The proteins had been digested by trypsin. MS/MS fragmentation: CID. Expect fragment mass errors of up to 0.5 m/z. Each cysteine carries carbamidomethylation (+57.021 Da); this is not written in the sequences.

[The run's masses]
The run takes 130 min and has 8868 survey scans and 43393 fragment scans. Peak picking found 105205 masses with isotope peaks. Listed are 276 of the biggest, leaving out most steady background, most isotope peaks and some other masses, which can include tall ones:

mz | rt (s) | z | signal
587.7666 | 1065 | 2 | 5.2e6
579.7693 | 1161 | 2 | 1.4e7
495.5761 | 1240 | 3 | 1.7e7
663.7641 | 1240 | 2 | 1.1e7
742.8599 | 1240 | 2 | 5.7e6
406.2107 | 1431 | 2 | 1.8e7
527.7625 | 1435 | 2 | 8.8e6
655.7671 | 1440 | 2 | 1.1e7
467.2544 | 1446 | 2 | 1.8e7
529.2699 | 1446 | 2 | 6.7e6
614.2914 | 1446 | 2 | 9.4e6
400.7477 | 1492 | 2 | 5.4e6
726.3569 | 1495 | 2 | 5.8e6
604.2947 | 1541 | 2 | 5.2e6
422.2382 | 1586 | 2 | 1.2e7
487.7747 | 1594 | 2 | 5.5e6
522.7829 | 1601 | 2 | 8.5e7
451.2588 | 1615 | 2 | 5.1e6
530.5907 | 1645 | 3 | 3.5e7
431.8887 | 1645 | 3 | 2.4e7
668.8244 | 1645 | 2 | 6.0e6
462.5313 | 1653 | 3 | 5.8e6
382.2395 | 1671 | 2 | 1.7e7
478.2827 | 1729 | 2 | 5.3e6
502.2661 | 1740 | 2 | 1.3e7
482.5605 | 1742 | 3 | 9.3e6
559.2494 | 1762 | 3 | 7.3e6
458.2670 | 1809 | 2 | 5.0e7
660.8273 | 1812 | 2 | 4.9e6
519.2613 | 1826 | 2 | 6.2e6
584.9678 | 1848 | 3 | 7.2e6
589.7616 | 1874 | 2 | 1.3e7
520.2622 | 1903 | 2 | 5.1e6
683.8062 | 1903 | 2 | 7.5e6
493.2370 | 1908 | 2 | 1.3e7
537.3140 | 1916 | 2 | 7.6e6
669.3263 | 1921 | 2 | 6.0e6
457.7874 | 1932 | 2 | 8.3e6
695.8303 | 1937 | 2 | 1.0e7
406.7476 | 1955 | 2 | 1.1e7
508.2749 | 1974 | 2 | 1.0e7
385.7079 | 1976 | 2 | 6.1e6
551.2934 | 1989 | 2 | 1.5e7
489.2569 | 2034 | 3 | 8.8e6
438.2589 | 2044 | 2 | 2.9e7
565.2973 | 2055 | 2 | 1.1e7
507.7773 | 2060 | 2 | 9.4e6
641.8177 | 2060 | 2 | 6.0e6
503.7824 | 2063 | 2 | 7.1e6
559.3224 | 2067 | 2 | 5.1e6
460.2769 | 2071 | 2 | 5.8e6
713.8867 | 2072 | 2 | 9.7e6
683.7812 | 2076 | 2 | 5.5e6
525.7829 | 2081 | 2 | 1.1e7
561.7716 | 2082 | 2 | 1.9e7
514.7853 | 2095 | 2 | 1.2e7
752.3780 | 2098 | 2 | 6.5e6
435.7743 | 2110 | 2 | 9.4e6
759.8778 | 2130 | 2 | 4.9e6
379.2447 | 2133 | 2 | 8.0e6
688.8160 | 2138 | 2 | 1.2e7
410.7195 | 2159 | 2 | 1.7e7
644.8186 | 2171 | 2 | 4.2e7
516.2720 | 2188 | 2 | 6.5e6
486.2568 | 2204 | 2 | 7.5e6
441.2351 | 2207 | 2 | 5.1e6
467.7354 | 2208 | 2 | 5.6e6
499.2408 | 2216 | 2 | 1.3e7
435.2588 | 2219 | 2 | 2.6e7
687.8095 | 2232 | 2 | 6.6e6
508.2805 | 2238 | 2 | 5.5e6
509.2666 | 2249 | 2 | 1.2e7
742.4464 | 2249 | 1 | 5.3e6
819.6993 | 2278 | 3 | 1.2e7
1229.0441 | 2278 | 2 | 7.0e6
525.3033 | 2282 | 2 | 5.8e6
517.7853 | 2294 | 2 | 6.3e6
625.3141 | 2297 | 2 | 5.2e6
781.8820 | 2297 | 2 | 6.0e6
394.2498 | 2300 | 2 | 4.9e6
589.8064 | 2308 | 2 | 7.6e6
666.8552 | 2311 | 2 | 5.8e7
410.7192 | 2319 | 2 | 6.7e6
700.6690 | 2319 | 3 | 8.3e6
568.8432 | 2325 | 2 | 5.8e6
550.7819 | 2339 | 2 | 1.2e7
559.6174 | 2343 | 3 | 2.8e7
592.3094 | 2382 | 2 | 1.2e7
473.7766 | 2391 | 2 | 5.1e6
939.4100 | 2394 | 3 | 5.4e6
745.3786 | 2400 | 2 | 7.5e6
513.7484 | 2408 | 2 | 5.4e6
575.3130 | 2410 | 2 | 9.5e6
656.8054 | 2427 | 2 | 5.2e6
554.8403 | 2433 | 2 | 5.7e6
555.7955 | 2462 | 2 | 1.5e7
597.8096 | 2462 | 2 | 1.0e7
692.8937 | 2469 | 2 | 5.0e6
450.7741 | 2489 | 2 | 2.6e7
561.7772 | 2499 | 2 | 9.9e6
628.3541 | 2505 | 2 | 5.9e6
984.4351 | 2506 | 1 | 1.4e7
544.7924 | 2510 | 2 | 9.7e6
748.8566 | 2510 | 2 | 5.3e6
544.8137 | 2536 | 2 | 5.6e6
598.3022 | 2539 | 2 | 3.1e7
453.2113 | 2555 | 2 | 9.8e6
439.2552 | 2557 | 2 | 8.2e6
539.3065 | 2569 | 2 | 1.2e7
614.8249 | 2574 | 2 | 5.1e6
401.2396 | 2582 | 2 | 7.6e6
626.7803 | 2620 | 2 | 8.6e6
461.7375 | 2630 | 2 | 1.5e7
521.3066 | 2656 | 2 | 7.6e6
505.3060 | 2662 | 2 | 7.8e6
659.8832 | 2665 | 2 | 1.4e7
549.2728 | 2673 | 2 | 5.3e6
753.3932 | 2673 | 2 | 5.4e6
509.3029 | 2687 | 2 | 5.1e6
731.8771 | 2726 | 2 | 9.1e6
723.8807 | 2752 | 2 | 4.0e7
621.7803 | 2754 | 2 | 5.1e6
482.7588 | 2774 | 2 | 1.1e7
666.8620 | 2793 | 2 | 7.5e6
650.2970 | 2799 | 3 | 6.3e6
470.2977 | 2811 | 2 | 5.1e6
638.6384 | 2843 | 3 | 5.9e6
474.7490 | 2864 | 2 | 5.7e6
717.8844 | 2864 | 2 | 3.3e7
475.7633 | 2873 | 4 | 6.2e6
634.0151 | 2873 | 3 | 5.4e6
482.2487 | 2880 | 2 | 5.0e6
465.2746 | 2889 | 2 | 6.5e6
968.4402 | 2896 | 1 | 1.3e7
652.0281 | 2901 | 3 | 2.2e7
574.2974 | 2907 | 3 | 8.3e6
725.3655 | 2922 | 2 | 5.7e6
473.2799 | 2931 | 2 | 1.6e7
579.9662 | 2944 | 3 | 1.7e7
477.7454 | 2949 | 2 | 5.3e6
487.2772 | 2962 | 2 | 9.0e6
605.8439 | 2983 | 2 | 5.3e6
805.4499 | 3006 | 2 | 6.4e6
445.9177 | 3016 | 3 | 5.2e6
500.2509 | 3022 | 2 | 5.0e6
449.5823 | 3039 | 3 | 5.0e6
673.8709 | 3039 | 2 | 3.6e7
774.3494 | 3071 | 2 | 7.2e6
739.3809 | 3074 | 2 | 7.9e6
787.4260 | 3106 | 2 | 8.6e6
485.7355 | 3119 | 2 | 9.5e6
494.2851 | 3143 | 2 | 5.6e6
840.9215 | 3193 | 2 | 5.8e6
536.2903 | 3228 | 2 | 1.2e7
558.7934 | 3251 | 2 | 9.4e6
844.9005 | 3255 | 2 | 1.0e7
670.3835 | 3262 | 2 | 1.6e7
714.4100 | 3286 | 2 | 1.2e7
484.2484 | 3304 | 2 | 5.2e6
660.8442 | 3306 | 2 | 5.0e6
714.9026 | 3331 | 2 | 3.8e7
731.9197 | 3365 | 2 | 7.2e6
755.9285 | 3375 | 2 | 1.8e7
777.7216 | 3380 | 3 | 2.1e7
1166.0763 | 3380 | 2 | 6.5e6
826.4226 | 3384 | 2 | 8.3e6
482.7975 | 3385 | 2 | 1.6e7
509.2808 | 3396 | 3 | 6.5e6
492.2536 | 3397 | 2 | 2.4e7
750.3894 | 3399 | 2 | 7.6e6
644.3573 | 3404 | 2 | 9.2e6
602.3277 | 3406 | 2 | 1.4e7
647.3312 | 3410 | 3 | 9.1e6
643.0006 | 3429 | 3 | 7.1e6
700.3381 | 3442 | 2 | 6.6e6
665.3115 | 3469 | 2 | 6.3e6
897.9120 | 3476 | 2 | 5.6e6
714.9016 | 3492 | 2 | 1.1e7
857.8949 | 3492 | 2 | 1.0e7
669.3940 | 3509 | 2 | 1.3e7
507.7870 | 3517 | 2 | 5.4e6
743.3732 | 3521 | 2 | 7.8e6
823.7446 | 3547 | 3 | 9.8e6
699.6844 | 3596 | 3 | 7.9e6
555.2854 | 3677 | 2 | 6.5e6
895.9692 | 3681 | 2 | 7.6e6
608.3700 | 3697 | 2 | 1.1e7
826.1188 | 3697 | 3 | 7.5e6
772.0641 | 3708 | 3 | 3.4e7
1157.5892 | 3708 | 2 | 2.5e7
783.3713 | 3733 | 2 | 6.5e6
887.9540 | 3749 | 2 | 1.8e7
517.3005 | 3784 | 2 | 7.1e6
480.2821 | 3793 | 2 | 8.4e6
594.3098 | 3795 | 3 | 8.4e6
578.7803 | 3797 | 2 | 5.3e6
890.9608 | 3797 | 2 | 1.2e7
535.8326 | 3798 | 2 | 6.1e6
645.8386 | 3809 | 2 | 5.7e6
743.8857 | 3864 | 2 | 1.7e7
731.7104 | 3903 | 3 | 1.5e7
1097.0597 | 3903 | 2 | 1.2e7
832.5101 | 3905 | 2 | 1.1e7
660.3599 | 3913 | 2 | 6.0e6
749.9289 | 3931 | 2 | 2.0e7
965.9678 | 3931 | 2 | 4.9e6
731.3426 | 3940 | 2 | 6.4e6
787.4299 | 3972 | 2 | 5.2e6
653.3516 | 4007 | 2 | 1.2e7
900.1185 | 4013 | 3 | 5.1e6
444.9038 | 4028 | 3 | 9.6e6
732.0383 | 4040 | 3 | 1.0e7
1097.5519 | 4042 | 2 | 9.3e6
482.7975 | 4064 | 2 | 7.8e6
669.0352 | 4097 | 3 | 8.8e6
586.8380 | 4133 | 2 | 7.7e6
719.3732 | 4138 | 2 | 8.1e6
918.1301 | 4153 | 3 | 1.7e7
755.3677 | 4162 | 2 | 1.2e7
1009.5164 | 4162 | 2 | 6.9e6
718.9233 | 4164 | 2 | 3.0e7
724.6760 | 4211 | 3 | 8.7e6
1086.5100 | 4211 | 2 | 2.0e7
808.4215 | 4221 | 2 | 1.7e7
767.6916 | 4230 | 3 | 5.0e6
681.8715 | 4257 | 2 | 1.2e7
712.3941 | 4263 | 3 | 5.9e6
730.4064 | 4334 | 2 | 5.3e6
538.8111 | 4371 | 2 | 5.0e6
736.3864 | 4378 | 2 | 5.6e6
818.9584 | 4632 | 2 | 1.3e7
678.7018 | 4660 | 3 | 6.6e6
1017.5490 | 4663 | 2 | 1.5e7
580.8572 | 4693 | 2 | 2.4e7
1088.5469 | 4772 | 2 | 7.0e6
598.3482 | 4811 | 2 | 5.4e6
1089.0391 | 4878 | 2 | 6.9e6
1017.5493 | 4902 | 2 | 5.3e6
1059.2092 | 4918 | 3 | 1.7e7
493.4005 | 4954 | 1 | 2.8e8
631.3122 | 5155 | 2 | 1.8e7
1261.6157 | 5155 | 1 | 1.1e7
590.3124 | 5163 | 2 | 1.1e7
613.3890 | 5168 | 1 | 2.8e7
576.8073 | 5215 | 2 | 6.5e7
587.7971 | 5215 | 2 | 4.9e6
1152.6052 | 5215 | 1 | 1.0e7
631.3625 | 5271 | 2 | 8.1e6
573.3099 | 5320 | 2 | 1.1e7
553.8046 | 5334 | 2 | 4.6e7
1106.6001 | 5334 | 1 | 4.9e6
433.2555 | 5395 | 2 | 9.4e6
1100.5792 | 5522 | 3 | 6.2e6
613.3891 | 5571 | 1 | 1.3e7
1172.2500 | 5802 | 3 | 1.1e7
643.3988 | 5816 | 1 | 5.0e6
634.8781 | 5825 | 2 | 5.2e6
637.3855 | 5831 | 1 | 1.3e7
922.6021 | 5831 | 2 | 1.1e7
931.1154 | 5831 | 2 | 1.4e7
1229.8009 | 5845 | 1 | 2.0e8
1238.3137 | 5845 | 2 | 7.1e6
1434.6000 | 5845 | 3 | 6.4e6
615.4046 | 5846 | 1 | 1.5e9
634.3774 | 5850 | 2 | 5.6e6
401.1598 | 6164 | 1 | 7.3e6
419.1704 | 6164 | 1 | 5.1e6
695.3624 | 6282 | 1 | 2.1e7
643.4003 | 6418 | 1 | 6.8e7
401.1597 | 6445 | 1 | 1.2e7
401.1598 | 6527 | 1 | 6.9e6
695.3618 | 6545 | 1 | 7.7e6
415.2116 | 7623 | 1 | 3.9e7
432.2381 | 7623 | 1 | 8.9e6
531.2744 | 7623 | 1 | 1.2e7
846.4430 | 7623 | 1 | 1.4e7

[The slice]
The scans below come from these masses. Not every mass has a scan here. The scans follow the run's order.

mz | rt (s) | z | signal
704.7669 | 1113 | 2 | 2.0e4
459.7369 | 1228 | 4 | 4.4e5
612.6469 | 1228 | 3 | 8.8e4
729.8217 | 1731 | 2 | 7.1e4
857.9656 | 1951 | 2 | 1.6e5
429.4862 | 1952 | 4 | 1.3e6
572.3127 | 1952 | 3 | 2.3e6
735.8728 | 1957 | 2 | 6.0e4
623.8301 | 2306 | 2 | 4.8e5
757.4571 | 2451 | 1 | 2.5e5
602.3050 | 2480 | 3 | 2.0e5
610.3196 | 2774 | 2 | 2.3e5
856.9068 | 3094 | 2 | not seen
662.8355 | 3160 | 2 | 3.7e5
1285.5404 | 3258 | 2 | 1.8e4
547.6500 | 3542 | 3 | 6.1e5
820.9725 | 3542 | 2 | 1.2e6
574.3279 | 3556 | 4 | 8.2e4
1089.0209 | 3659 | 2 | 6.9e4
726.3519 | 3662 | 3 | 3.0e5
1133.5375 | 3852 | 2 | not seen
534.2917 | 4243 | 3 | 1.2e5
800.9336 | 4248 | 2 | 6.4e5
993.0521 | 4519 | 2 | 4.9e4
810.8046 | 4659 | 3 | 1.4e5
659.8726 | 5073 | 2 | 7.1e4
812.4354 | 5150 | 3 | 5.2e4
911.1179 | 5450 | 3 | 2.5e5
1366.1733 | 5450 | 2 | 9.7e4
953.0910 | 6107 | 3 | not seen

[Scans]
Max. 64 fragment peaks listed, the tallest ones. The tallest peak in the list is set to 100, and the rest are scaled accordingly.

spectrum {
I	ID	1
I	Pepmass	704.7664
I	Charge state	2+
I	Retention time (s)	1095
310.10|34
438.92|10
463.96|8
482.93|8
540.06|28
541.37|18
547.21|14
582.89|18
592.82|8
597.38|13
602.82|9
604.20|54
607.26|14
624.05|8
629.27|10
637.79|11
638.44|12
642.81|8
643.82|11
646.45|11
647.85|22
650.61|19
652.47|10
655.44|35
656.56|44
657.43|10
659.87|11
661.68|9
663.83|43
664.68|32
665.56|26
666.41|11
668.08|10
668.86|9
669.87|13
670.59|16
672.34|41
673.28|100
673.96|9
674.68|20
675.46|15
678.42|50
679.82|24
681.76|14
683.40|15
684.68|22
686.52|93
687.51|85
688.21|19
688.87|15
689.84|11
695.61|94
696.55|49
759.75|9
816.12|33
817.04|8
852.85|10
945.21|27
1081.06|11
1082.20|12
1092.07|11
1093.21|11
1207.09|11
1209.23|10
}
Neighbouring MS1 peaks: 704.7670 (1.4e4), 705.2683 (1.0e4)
Annotated peaks: y2 (310.10), y3 (438.92), b4 (463.96), y4 (540.06), y9++ (604.20), y10++ (647.85), p-H2O++ (695.61), y6 (816.12), y6 isotope (817.04), y7 (945.21), b9-NH3 (1082.20)
Putative peptide: NSDM[Oxidation]EEM[Oxidation]TEYK
Certainty: 0.99

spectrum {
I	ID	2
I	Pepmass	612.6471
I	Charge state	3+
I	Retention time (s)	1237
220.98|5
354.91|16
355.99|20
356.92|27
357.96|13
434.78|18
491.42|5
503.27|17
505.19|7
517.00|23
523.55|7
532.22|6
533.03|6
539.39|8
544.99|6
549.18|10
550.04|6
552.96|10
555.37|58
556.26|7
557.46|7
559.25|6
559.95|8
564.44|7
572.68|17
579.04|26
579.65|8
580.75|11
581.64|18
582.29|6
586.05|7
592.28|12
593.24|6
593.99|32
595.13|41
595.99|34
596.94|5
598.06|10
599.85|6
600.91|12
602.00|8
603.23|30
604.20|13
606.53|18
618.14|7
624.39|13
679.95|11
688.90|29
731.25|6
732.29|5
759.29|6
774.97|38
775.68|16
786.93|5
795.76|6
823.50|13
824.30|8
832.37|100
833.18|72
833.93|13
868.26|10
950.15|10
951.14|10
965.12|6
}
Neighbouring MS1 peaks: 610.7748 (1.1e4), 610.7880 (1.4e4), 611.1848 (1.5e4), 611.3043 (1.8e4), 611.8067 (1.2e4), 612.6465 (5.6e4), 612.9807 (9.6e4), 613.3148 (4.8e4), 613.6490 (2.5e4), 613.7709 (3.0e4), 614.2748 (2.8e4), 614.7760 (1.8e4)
Annotated peaks: y8++ (434.78), y9++ (503.27), y5 (505.19), y16+++ (555.37), b12-H2O++ (600.91), y12++ (624.39), y13++ (688.90), y15++ (774.97), y16++ (832.37), y17++ or y8 (868.26)
Putative peptide: TADGDEGGKHHLISATVK
Certainty: 0.99

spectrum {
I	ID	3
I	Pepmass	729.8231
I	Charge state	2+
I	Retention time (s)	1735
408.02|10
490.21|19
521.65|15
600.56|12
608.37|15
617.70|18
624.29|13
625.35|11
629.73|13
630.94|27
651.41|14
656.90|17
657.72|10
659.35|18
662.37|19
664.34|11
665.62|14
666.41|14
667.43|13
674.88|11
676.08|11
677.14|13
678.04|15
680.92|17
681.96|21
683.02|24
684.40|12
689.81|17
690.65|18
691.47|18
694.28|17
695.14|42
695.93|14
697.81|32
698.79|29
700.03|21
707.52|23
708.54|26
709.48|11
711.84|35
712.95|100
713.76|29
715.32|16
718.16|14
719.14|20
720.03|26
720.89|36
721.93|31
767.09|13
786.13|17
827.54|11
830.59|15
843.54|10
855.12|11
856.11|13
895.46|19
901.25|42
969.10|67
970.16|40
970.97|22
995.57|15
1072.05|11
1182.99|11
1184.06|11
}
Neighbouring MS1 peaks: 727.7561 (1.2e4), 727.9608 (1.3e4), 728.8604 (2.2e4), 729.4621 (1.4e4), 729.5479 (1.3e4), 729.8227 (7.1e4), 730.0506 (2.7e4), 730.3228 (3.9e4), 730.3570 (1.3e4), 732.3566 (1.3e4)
Annotated peaks: b5 (490.21), y12++ (694.28), y6 (695.14), p-H2O++ (720.89), y7 (855.12), y8 (969.10), y8 isotope (970.16)
Putative peptide: AGM[Oxidation]DVNCGSYLQK
Certainty: 0.90

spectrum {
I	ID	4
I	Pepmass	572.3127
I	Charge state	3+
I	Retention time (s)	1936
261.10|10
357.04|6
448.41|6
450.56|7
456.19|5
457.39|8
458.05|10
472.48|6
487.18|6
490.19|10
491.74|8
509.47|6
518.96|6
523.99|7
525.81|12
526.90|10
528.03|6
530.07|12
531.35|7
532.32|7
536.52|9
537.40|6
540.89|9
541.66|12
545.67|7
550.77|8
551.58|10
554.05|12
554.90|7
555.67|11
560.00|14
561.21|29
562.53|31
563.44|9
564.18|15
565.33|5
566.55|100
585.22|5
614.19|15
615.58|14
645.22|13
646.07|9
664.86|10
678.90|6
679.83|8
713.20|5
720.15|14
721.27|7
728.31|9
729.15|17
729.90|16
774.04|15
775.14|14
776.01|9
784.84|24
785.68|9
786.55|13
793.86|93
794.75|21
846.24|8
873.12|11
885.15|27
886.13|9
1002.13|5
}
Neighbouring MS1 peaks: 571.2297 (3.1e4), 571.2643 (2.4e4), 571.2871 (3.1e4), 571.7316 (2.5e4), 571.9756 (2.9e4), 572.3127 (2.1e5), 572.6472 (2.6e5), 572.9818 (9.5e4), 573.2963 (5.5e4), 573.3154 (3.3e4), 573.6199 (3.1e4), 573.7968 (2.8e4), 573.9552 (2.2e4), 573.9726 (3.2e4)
Annotated peaks: b6++ (357.04), a4 (458.05), y5 (530.07), y10++ (551.58), b5 (614.19), y11++ (615.58), y6 (645.22), y12++ (664.86), b12++ (678.90), b6 (713.20), b13++ (728.31), y13++ (729.15), y7 (774.04), b14++ or y14-H2O++ (784.84), y14++ (793.86), y8 (873.12), y9 (1002.13)
Putative peptide: KEEVKVEVEDGNVLK
Certainty: 0.99

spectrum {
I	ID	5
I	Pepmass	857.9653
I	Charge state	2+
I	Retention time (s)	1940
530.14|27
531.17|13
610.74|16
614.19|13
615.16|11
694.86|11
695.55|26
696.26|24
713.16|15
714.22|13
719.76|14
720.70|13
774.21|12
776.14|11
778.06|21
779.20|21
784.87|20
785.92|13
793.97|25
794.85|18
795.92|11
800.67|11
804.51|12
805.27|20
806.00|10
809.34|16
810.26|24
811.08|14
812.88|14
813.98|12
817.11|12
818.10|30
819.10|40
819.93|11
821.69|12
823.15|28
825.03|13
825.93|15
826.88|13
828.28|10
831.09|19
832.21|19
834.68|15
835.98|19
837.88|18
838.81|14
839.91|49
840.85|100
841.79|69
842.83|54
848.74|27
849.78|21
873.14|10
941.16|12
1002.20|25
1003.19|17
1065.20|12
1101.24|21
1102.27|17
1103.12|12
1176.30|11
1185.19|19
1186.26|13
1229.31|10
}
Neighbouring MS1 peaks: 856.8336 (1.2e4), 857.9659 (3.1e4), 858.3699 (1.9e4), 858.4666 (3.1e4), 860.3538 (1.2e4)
Same neutral mass as scan 4, at another charge and at about the same time. The peaks in common include that scan's b5, b6, y5, y7, y8 and y9.
Annotated peaks: y5 (530.14), b5 (614.19), b6-NH3 (696.26), b6 (713.16), y7 (774.21), p-H2O++ (848.74), y8 (873.14), b8 (941.16), y9 (1002.20), y9 isotope (1003.19), y10 (1101.24), y10 isotope (1102.27), y11 (1229.31)
Putative peptide: KEEVKVEVEDGNVLK
Certainty: 0.99

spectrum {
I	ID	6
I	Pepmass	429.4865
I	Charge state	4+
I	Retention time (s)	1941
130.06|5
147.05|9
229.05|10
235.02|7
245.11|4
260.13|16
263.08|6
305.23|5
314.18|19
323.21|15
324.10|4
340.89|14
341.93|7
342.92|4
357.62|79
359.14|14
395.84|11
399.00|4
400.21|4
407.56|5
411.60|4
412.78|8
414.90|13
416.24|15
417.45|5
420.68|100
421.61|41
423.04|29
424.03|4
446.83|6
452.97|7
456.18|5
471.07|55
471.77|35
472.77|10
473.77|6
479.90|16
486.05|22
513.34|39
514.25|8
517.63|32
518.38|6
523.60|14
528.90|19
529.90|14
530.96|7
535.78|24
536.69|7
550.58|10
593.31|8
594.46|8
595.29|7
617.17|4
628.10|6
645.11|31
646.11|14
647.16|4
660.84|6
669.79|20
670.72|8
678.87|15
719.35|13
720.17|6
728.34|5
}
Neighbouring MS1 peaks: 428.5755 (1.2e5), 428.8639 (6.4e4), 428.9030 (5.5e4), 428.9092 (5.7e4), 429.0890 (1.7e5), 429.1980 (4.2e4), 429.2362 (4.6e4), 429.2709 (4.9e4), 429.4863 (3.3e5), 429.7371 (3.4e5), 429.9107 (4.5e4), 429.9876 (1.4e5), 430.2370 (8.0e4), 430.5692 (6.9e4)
Same neutral mass as scan 4, in a different charge state and at about the same time. The peaks in common include that scan's b12++, b13++ and y6.
Annotated peaks: y1 (147.05), y2 (260.13), y6++ (323.21), b9+++ or b6++ (357.62), y3 (359.14), b10+++ (395.84), b11+++ (414.90), b8++ (471.07), b4 (486.05), b14+++ or y14-H2O+++ (523.60), b9++ (535.78), b10++ (593.31), y6 (645.11), y6 isotope (646.11), b12-H2O++ (669.79), b12++ (678.87), b13-H2O++ (719.35), b13++ (728.34)
Putative peptide: KEEVKVEVEDGNVLK
Certainty: 0.99

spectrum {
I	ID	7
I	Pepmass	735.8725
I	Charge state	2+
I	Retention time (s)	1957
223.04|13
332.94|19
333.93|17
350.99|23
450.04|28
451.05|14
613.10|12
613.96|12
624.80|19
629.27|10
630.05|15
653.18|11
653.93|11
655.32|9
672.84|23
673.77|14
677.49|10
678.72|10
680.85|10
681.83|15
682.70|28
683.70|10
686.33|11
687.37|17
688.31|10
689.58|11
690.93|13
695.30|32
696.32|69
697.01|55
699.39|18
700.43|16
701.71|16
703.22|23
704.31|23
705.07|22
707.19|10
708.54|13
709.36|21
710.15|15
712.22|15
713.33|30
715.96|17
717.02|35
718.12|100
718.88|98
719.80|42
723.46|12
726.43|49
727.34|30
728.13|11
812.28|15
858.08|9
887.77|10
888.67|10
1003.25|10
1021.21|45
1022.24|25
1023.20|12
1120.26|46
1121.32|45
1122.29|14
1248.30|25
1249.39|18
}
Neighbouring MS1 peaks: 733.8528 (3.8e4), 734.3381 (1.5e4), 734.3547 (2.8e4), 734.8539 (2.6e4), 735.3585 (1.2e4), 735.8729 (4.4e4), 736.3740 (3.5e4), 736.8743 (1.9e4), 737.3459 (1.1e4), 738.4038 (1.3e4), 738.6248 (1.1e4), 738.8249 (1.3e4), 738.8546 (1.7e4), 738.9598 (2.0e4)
Annotated peaks: y2 (223.04), y3-H2O (332.94), y3 (350.99), y4 (450.04), p-H2O++ (726.43), b11-H2O (1003.25), b11 (1021.21), b11 isotope (1022.24), b12 (1120.26), b13 (1248.30), b13 isotope (1249.39)
Putative peptide: LVGGGLHNSSVVQGM[Oxidation]
Certainty: 0.50

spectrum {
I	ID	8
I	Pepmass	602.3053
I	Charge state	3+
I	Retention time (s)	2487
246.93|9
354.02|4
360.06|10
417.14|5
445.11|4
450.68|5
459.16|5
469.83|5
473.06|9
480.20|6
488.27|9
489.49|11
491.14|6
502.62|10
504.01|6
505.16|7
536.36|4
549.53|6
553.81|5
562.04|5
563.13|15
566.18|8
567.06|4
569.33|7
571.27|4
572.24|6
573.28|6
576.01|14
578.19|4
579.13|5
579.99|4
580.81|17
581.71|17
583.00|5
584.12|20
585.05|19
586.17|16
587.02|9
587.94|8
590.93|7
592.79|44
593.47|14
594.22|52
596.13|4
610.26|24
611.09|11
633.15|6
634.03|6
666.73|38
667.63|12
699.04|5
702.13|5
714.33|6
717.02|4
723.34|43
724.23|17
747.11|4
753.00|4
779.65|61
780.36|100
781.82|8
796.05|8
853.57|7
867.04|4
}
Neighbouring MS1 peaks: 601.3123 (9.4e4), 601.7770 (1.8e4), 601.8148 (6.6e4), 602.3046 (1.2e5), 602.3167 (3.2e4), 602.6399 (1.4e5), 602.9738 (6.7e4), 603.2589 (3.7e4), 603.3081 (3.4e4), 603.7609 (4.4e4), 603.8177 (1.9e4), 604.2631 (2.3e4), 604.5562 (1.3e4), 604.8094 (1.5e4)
Annotated peaks: b2 (246.93), b3 (360.06), y3 (417.14), b4 (473.06), y8++ (502.62), y4 (504.01), b10++ (505.16), y10++ (581.71), y11++ (610.26), y5 (633.15), y12++ (666.73), y13++ (723.34), y14++ (780.36), y6 (796.05)
Putative peptide: VM[Oxidation]LLLGASHAYESQNR
Certainty: 0.99

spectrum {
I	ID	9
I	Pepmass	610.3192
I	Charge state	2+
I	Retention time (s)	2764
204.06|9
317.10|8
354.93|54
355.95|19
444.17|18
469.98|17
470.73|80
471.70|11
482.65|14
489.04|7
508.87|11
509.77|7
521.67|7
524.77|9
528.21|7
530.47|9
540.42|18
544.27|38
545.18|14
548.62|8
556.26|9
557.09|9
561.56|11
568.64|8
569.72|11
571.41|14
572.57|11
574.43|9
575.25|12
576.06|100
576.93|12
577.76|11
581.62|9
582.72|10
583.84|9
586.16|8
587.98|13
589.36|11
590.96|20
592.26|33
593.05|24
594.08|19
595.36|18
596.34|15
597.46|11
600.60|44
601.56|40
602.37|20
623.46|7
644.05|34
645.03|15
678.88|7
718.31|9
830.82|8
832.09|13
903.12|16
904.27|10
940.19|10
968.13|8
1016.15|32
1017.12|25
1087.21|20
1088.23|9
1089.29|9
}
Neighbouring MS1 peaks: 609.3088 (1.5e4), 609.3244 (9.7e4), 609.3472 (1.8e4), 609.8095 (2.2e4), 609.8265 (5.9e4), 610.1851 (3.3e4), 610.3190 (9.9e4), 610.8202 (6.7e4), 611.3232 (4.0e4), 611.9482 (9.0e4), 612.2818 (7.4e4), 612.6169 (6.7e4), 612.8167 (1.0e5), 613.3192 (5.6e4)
Annotated peaks: y2 (204.06), y3 (317.10), y5 (489.04), b10++ (544.27), y6 (576.06), y6 isotope (576.93), b5 (644.05), b5 isotope (645.03), b7 (832.09), b8 (903.12), b8 isotope (904.27), b9 (1016.15), b9 isotope (1017.12), b10 (1087.21), b10 isotope (1088.23)
Putative peptide: KWDTISTAIAN
Certainty: 0.95

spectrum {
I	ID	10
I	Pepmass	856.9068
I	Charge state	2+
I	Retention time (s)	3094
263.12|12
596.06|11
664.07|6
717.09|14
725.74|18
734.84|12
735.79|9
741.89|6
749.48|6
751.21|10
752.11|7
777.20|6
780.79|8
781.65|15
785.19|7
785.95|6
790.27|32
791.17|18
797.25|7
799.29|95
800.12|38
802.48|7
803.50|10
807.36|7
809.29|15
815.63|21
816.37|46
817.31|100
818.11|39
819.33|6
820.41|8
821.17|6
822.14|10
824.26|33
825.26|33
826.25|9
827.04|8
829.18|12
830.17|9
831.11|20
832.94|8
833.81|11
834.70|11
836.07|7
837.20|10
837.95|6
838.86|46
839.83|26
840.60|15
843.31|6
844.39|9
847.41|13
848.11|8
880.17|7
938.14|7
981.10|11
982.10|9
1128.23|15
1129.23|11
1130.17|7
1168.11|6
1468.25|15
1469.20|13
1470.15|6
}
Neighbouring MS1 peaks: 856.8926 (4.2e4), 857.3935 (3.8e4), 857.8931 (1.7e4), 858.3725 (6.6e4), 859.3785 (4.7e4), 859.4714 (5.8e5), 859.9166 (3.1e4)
Annotated peaks: y6 (751.21), p-H2O++ (848.11)
Putative peptide: LGADEVFTESQLEM[Oxidation]K
Certainty: 0.75

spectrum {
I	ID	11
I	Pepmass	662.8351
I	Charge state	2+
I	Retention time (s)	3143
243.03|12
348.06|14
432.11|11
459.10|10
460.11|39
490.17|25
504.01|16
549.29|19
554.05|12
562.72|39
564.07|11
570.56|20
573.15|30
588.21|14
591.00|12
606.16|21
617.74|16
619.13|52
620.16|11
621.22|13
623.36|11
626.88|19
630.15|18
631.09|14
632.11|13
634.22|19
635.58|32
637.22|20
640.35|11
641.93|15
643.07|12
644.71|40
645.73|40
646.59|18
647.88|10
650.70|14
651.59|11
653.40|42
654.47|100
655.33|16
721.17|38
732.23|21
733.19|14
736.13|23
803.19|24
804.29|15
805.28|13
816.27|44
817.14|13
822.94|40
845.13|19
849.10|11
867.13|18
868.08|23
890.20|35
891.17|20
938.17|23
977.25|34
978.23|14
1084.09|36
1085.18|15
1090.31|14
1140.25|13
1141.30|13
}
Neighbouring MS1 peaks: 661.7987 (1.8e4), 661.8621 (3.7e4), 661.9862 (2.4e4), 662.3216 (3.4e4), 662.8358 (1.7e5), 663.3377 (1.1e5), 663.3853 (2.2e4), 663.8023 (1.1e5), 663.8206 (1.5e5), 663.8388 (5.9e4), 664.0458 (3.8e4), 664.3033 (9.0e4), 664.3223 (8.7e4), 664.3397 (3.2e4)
Annotated peaks: b3 (348.06), y4 (490.17), b5-H2O (504.01), y10++ (570.56), y5 (619.13), y5 isotope (620.16), p-H2O++ (653.40), p-NH3++ (654.47), y6 (732.23), y7 (803.19), y7 isotope (804.29), y8 (890.20), y8 isotope (891.17), y9 (977.25), y9 isotope (978.23), y10 (1140.25)
Putative peptide: SPYSSALETLEK
Certainty: 0.98

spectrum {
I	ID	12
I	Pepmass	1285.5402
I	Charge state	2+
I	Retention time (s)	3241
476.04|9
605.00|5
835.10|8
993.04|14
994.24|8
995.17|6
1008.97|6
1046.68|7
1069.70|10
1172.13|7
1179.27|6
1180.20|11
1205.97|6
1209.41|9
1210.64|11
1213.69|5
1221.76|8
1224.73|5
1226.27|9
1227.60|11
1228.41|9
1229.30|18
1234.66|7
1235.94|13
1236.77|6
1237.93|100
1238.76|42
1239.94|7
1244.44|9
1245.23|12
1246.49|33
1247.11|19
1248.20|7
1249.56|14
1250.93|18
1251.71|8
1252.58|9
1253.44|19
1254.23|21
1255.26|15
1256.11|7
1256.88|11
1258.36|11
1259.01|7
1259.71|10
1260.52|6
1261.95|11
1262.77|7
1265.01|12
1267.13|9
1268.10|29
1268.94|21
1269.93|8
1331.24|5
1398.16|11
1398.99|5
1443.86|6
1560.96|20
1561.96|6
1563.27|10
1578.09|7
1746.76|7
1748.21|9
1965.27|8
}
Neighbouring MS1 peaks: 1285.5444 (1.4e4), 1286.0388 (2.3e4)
Annotated peaks: y4 (476.04), y7 (835.10), y18++ (1069.70), y11-NH3 (1234.66), y21++ (1235.94)
Putative peptide: VLGYSSSEWYM[Oxidation]EEGTTEEPM[Oxidation]GR
Certainty: 0.90

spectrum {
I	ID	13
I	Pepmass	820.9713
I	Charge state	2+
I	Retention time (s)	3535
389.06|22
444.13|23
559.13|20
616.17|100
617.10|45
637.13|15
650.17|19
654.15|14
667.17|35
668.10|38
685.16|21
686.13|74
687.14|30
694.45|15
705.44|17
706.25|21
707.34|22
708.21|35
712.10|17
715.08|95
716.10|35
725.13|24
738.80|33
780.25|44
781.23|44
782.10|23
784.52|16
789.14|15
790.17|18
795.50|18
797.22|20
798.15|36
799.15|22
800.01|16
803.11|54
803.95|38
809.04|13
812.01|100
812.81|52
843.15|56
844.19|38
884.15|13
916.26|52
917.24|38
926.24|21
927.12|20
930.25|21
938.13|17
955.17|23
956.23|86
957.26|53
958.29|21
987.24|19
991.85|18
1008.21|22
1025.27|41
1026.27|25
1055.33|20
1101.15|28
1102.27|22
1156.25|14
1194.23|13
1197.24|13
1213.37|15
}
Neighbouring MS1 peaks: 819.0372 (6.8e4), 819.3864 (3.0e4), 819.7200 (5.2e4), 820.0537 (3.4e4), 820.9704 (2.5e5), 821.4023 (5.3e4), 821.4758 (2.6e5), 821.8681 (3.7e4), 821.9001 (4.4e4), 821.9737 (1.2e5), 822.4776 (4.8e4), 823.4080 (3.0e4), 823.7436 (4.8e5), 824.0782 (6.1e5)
Annotated peaks: y4 (444.13), y5 (559.13), y6 (616.17), y6 isotope (617.10), b7-H2O (667.17), b7-NH3 (668.10), b7 (685.16), y7 (715.08), y7 isotope (716.10), b8 (798.15), b8 isotope (799.15), p-H2O++ (812.01), y8 (843.15), y8 isotope (844.19), b9 (926.24), y9 (956.23), y9 isotope (957.26), b10-NH3 (1008.21), b10 (1025.27), b10 isotope (1026.27), y10 (1055.33), y11 (1156.25), b12 (1197.24), y12 (1213.37)
Putative peptide: IVNTGTVLQVGDGIVR
Certainty: 0.99

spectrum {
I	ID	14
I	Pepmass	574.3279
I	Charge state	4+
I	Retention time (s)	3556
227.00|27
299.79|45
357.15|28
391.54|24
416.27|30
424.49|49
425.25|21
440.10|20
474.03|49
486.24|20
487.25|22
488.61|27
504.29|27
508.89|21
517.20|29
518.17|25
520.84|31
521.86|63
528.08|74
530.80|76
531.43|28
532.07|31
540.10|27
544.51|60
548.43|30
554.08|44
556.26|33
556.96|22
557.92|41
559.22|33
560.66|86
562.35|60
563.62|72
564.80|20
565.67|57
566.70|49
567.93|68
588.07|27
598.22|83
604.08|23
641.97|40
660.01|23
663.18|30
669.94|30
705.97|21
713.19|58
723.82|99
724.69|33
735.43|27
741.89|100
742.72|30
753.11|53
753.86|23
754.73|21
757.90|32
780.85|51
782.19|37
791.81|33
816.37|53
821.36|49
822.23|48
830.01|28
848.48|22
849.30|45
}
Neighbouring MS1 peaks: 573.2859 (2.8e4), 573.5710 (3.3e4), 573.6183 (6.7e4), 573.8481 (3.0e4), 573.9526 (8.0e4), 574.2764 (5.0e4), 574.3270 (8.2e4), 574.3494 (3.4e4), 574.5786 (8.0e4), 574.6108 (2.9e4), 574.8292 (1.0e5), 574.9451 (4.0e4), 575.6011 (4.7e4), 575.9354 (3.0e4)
Annotated peaks: y11++ (563.62), y6 (598.22), b12++ (641.97), y7 (713.19), y14++ (723.82), b14++ (741.89), y15++ (780.85), b15++ (791.81), y16++ (816.37), b8 (848.48), b16++ (849.30)
Putative peptide: IHLSLVANPSHLEAVDPVVVGK
Certainty: 0.99

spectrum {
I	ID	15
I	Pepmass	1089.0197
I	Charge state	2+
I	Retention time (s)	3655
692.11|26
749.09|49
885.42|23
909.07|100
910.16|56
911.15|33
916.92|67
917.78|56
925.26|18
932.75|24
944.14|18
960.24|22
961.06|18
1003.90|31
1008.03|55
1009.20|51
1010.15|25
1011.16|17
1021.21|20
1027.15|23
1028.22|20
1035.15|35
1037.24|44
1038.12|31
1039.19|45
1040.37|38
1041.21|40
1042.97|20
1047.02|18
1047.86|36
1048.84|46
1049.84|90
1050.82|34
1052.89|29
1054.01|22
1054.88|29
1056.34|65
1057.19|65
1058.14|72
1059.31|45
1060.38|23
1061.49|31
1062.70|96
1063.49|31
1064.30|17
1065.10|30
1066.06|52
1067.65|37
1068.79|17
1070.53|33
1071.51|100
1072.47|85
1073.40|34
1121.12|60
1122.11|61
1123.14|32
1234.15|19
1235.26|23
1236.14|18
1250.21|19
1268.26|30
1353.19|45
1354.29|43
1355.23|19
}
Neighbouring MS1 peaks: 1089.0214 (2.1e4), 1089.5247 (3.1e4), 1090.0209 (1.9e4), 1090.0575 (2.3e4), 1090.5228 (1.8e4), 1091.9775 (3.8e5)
Annotated peaks: y6 (692.11), y7 (749.09), y8 (909.07), y8 isotope (910.16), y17++ (916.92), b10-H2O (925.26), y18++ (960.24), y19++ (1003.90), y9 (1008.03), b11 (1056.34), y10 (1121.12), y11 (1234.15), b13 (1268.26)
Putative peptide: GLSSPGDDTLILVCGPPGM[Oxidation]M[Oxidation]K
Certainty: 0.98

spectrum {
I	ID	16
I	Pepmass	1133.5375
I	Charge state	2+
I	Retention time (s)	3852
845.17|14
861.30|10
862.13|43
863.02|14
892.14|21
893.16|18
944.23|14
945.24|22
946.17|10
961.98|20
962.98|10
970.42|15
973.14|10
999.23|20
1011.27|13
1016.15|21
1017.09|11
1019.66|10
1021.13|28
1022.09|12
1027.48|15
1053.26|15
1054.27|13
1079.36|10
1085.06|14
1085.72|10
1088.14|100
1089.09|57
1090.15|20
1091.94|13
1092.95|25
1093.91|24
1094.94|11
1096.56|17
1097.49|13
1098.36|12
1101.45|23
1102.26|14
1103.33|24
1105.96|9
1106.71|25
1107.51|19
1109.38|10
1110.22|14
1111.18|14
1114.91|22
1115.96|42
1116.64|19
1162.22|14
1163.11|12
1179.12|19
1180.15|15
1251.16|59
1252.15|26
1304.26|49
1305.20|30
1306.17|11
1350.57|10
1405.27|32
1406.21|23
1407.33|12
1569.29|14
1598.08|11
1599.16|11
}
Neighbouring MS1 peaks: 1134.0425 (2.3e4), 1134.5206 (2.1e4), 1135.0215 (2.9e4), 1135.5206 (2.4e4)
Annotated peaks: y8 (892.14), b8-H2O (944.23), b8-NH3 (945.24), b8-NH3 isotope (946.17), b8 (961.98), b8 isotope (962.98), y9 (1021.13), y9 isotope (1022.09), y12 (1304.26), y12 isotope (1305.20), y13 (1405.27), y13 isotope (1406.21), b14-NH3 (1569.29)
Putative peptide: VLNCPYNTPSVEPDDLFSAK
Certainty: 0.90

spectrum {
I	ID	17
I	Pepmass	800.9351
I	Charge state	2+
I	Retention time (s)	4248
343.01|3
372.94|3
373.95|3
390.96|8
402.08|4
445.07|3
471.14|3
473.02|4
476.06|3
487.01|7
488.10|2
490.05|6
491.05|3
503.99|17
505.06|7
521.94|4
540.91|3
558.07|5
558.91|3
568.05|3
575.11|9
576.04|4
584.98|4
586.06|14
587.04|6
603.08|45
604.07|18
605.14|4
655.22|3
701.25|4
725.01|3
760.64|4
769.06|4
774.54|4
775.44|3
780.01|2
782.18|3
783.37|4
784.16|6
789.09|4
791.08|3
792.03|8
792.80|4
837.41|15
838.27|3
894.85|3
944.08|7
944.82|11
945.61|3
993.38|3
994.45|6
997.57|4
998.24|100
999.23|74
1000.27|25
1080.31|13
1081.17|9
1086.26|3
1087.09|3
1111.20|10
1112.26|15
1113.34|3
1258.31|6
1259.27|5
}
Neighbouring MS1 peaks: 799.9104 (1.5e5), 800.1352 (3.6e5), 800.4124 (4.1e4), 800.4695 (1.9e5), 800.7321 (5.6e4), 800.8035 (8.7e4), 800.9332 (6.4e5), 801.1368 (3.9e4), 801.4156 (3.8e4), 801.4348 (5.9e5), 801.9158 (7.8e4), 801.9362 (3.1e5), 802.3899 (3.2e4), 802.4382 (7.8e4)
Annotated peaks: b3 (343.01), y4 (402.08), b4-NH3 (473.02), b4 (490.05), y6-H2O (568.05), a5 (575.11), b5-H2O (584.98), y6 or b5-NH3 (586.06), b5 (603.08), b5 isotope (604.07), y7 (701.25), y10 (998.24), y10 isotope (999.23), b10 (1086.26), y11 (1111.20), y12 (1258.31), y12 isotope (1259.27)
Putative peptide: VNEFLPAEDAIAAIK
Certainty: 0.99

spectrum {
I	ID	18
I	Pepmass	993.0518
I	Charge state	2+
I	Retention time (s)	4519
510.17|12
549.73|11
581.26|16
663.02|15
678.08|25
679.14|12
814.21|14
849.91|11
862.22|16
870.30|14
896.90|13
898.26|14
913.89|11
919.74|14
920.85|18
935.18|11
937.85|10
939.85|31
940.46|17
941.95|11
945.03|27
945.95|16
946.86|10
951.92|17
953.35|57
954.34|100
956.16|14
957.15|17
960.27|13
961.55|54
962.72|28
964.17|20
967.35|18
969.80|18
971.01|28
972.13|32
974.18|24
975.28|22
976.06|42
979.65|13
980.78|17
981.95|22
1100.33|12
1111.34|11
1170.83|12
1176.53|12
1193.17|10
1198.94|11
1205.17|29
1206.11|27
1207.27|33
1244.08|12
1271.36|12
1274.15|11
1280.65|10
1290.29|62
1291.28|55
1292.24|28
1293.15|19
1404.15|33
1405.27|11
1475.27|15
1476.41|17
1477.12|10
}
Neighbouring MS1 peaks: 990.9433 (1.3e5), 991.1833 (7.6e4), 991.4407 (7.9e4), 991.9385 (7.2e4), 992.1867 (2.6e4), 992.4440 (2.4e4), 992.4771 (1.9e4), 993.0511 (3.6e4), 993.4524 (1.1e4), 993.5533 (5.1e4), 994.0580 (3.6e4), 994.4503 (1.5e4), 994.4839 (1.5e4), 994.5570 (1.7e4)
Annotated peaks: b5 (510.17), b6 (581.26), y10-NH3 (1176.53)
Putative peptide: LAVIIANPSNEDEFLLVK
Certainty: 0.60

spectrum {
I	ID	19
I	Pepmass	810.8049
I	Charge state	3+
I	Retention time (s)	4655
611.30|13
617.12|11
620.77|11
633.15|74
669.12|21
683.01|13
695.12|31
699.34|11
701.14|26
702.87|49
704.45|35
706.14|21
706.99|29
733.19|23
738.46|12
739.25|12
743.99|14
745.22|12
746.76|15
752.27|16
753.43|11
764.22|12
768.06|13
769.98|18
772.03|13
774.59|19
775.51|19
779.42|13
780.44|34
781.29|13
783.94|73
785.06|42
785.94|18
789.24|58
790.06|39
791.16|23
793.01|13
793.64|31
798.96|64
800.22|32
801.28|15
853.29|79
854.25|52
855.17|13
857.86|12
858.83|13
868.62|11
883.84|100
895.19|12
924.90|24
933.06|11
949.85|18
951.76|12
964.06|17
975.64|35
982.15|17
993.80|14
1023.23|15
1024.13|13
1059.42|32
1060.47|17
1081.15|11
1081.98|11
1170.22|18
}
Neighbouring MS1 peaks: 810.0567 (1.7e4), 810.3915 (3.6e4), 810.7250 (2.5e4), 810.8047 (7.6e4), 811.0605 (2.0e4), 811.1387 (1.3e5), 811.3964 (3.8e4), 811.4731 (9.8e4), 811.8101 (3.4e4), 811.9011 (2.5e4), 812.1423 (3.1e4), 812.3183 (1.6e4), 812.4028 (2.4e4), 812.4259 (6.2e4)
Annotated peaks: y14++ or b13++ (704.45), b15++ (789.24), y17++ (868.62)
Putative peptide: SELHDLLSKPSLSGIPLLVLGNK
Certainty: 0.65
Close rivals: SEIHDLLSKPSLSGIPLLVLGNK (0.25)
These differ only by I and L, which have the same mass.

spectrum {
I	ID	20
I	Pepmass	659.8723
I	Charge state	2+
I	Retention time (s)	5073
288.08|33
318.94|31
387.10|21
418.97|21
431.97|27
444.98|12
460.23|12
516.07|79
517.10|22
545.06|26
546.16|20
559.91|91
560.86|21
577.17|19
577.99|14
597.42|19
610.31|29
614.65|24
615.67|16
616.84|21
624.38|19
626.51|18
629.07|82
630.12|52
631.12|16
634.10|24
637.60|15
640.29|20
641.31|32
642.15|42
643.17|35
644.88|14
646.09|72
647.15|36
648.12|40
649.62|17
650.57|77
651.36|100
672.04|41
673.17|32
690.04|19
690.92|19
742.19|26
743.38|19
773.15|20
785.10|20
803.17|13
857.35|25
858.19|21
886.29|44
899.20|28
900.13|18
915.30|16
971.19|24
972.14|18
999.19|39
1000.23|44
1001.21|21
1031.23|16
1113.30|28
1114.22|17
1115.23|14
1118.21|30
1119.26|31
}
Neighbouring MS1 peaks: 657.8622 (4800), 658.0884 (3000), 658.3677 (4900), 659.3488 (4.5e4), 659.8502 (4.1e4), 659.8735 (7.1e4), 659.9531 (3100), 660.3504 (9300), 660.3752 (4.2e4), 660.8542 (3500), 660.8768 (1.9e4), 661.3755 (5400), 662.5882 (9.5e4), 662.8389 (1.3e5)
Annotated peaks: y2 (288.08), y3 (387.10), b4-NH3 (444.98), y4 (516.07), y4 isotope (517.10), y9++ or b5-NH3 (559.91), b5 (577.17), y10++ (610.31), y5 (629.07), p-H2O++ (650.57), b6 (690.04), y6 (742.19), b7-H2O (785.10), b7 (803.17), y7 (857.35), b8-NH3 (915.30), y8 (971.19), y8 isotope (972.14), b9 (1031.23), y9 (1118.21)
Putative peptide: VTFNDILEVLR
Certainty: 0.99

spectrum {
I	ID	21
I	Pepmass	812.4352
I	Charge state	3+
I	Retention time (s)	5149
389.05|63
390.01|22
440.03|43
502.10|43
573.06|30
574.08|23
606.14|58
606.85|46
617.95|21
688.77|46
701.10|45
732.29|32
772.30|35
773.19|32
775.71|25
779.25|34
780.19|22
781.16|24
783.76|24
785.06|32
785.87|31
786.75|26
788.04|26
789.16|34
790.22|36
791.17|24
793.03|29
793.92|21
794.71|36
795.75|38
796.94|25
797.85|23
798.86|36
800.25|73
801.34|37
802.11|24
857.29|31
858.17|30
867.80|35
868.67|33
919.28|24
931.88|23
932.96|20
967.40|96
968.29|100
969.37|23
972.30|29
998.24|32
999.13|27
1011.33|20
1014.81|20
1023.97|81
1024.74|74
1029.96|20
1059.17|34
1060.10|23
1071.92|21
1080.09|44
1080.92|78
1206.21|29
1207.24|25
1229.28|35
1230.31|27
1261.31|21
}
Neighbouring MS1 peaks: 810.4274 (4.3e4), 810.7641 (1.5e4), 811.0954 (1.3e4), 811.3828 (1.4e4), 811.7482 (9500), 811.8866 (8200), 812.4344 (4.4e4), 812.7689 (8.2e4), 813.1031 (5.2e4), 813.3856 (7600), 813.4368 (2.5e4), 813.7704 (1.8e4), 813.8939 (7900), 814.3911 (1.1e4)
Annotated peaks: y3 (389.05), y3 isotope (390.01), b5 (440.03), y4 (502.10), y5 (573.06), b14-H2O++ (606.14), b15++ (688.77), y6 (701.10), b16++ (732.29), y15++ (789.16), b17++ (790.22), y7 (800.25), y7 isotope (801.34), y8 (857.29), b19++ (867.80), y18++ (919.28), b20++ (931.88), b21++ (967.40), y9 (972.30), y20++ (998.24), b12-H2O (1011.33), b22-H2O++ (1014.81), b22++ (1023.97), b23++ (1080.92)
Putative peptide: AGVLVGTGM[Oxidation]GGLTVFSDGVQALIEK
Certainty: 0.99

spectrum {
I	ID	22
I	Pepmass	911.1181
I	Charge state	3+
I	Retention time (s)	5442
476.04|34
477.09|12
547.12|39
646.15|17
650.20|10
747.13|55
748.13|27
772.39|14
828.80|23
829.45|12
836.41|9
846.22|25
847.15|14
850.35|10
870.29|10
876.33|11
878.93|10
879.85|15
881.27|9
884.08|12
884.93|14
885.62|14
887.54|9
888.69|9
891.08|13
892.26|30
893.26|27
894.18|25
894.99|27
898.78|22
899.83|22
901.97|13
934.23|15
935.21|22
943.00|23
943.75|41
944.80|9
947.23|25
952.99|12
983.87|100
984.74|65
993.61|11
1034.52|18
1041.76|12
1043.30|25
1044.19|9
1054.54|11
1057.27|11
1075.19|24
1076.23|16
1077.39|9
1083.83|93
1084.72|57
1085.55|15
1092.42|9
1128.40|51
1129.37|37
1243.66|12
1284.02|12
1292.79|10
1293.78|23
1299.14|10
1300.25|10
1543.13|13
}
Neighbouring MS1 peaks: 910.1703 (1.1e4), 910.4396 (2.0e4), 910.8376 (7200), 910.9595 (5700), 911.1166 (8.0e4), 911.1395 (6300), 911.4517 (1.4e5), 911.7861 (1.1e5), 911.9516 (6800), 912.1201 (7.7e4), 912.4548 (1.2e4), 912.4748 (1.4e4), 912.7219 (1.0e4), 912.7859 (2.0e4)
Annotated peaks: y4 (476.04), y4 isotope (477.09), y5 (547.12), y6 (646.15), b12++ or y12-H2O++ (650.20), y7 (747.13), y7 isotope (748.13), b14++ (772.39), b15++ (828.80), y8 (846.22), y8 isotope (847.15), b8 (894.99), b17-H2O++ (934.23), b17++ (943.75), y9 (947.23), b18-H2O++ (983.87), b19++ (1043.30), y10-H2O (1057.27), y10 (1075.19), y10 isotope (1076.23), b20-H2O++ (1083.83), b21++ (1128.40), b24-H2O++ (1284.02), b24++ (1292.79), b12 (1299.14)
Putative peptide: LPDATFSYFDAADELQTVTVADLTK
Certainty: 0.90

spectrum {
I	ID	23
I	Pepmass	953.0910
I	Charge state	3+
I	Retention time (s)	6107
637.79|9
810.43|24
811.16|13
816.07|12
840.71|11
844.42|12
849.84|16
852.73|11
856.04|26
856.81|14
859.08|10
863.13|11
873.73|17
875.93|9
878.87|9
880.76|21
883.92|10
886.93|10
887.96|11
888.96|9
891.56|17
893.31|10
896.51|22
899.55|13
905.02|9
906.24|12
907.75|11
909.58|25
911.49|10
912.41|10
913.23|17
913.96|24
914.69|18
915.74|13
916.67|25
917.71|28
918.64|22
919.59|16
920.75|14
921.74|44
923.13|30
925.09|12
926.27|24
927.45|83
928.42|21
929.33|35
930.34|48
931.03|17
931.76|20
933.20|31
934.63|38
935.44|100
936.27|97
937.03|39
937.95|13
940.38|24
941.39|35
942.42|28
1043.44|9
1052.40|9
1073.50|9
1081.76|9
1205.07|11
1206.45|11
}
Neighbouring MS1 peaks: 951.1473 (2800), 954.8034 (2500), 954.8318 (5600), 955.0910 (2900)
Annotated peaks: none made
Putative peptide: no peptide assigned

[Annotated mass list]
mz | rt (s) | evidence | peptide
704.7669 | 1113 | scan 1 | NSDM[Oxidation]EEM[Oxidation]TEYK
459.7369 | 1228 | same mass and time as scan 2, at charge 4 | TADGDEGGKHHLISATVK
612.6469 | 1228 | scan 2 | TADGDEGGKHHLISATVK
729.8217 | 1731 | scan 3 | AGM[Oxidation]DVNCGSYLQK
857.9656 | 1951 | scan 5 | KEEVKVEVEDGNVLK
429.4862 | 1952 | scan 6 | KEEVKVEVEDGNVLK
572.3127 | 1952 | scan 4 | KEEVKVEVEDGNVLK
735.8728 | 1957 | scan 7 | LVGGGLHNSSVVQGM[Oxidation] (only a guess)
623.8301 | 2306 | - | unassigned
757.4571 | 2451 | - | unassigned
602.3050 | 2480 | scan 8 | VM[Oxidation]LLLGASHAYESQNR
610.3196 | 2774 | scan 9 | KWDTISTAIAN
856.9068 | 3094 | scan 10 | LGADEVFTESQLEM[Oxidation]K (uncertain)
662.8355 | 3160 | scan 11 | SPYSSALETLEK
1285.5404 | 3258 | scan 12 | VLGYSSSEWYM[Oxidation]EEGTTEEPM[Oxidation]GR
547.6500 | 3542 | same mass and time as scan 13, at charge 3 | IVNTGTVLQVGDGIVR
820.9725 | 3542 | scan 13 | IVNTGTVLQVGDGIVR
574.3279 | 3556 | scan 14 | IHLSLVANPSHLEAVDPVVVGK
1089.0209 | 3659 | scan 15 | GLSSPGDDTLILVCGPPGM[Oxidation]M[Oxidation]K
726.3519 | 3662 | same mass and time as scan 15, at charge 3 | GLSSPGDDTLILVCGPPGM[Oxidation]M[Oxidation]K
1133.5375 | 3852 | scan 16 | VLNCPYNTPSVEPDDLFSAK
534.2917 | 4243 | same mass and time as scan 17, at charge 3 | VNEFLPAEDAIAAIK
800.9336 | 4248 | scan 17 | VNEFLPAEDAIAAIK
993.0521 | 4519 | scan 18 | LAVIIANPSNEDEFLLVK (uncertain)
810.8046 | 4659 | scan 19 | SELHDLLSKPSLSGIPLLVLGNK (I or L uncertain)
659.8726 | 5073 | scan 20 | VTFNDILEVLR
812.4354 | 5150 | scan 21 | AGVLVGTGM[Oxidation]GGLTVFSDGVQALIEK
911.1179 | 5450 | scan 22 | LPDATFSYFDAADELQTVTVADLTK
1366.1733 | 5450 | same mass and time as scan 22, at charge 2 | LPDATFSYFDAADELQTVTVADLTK
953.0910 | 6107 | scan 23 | unassigned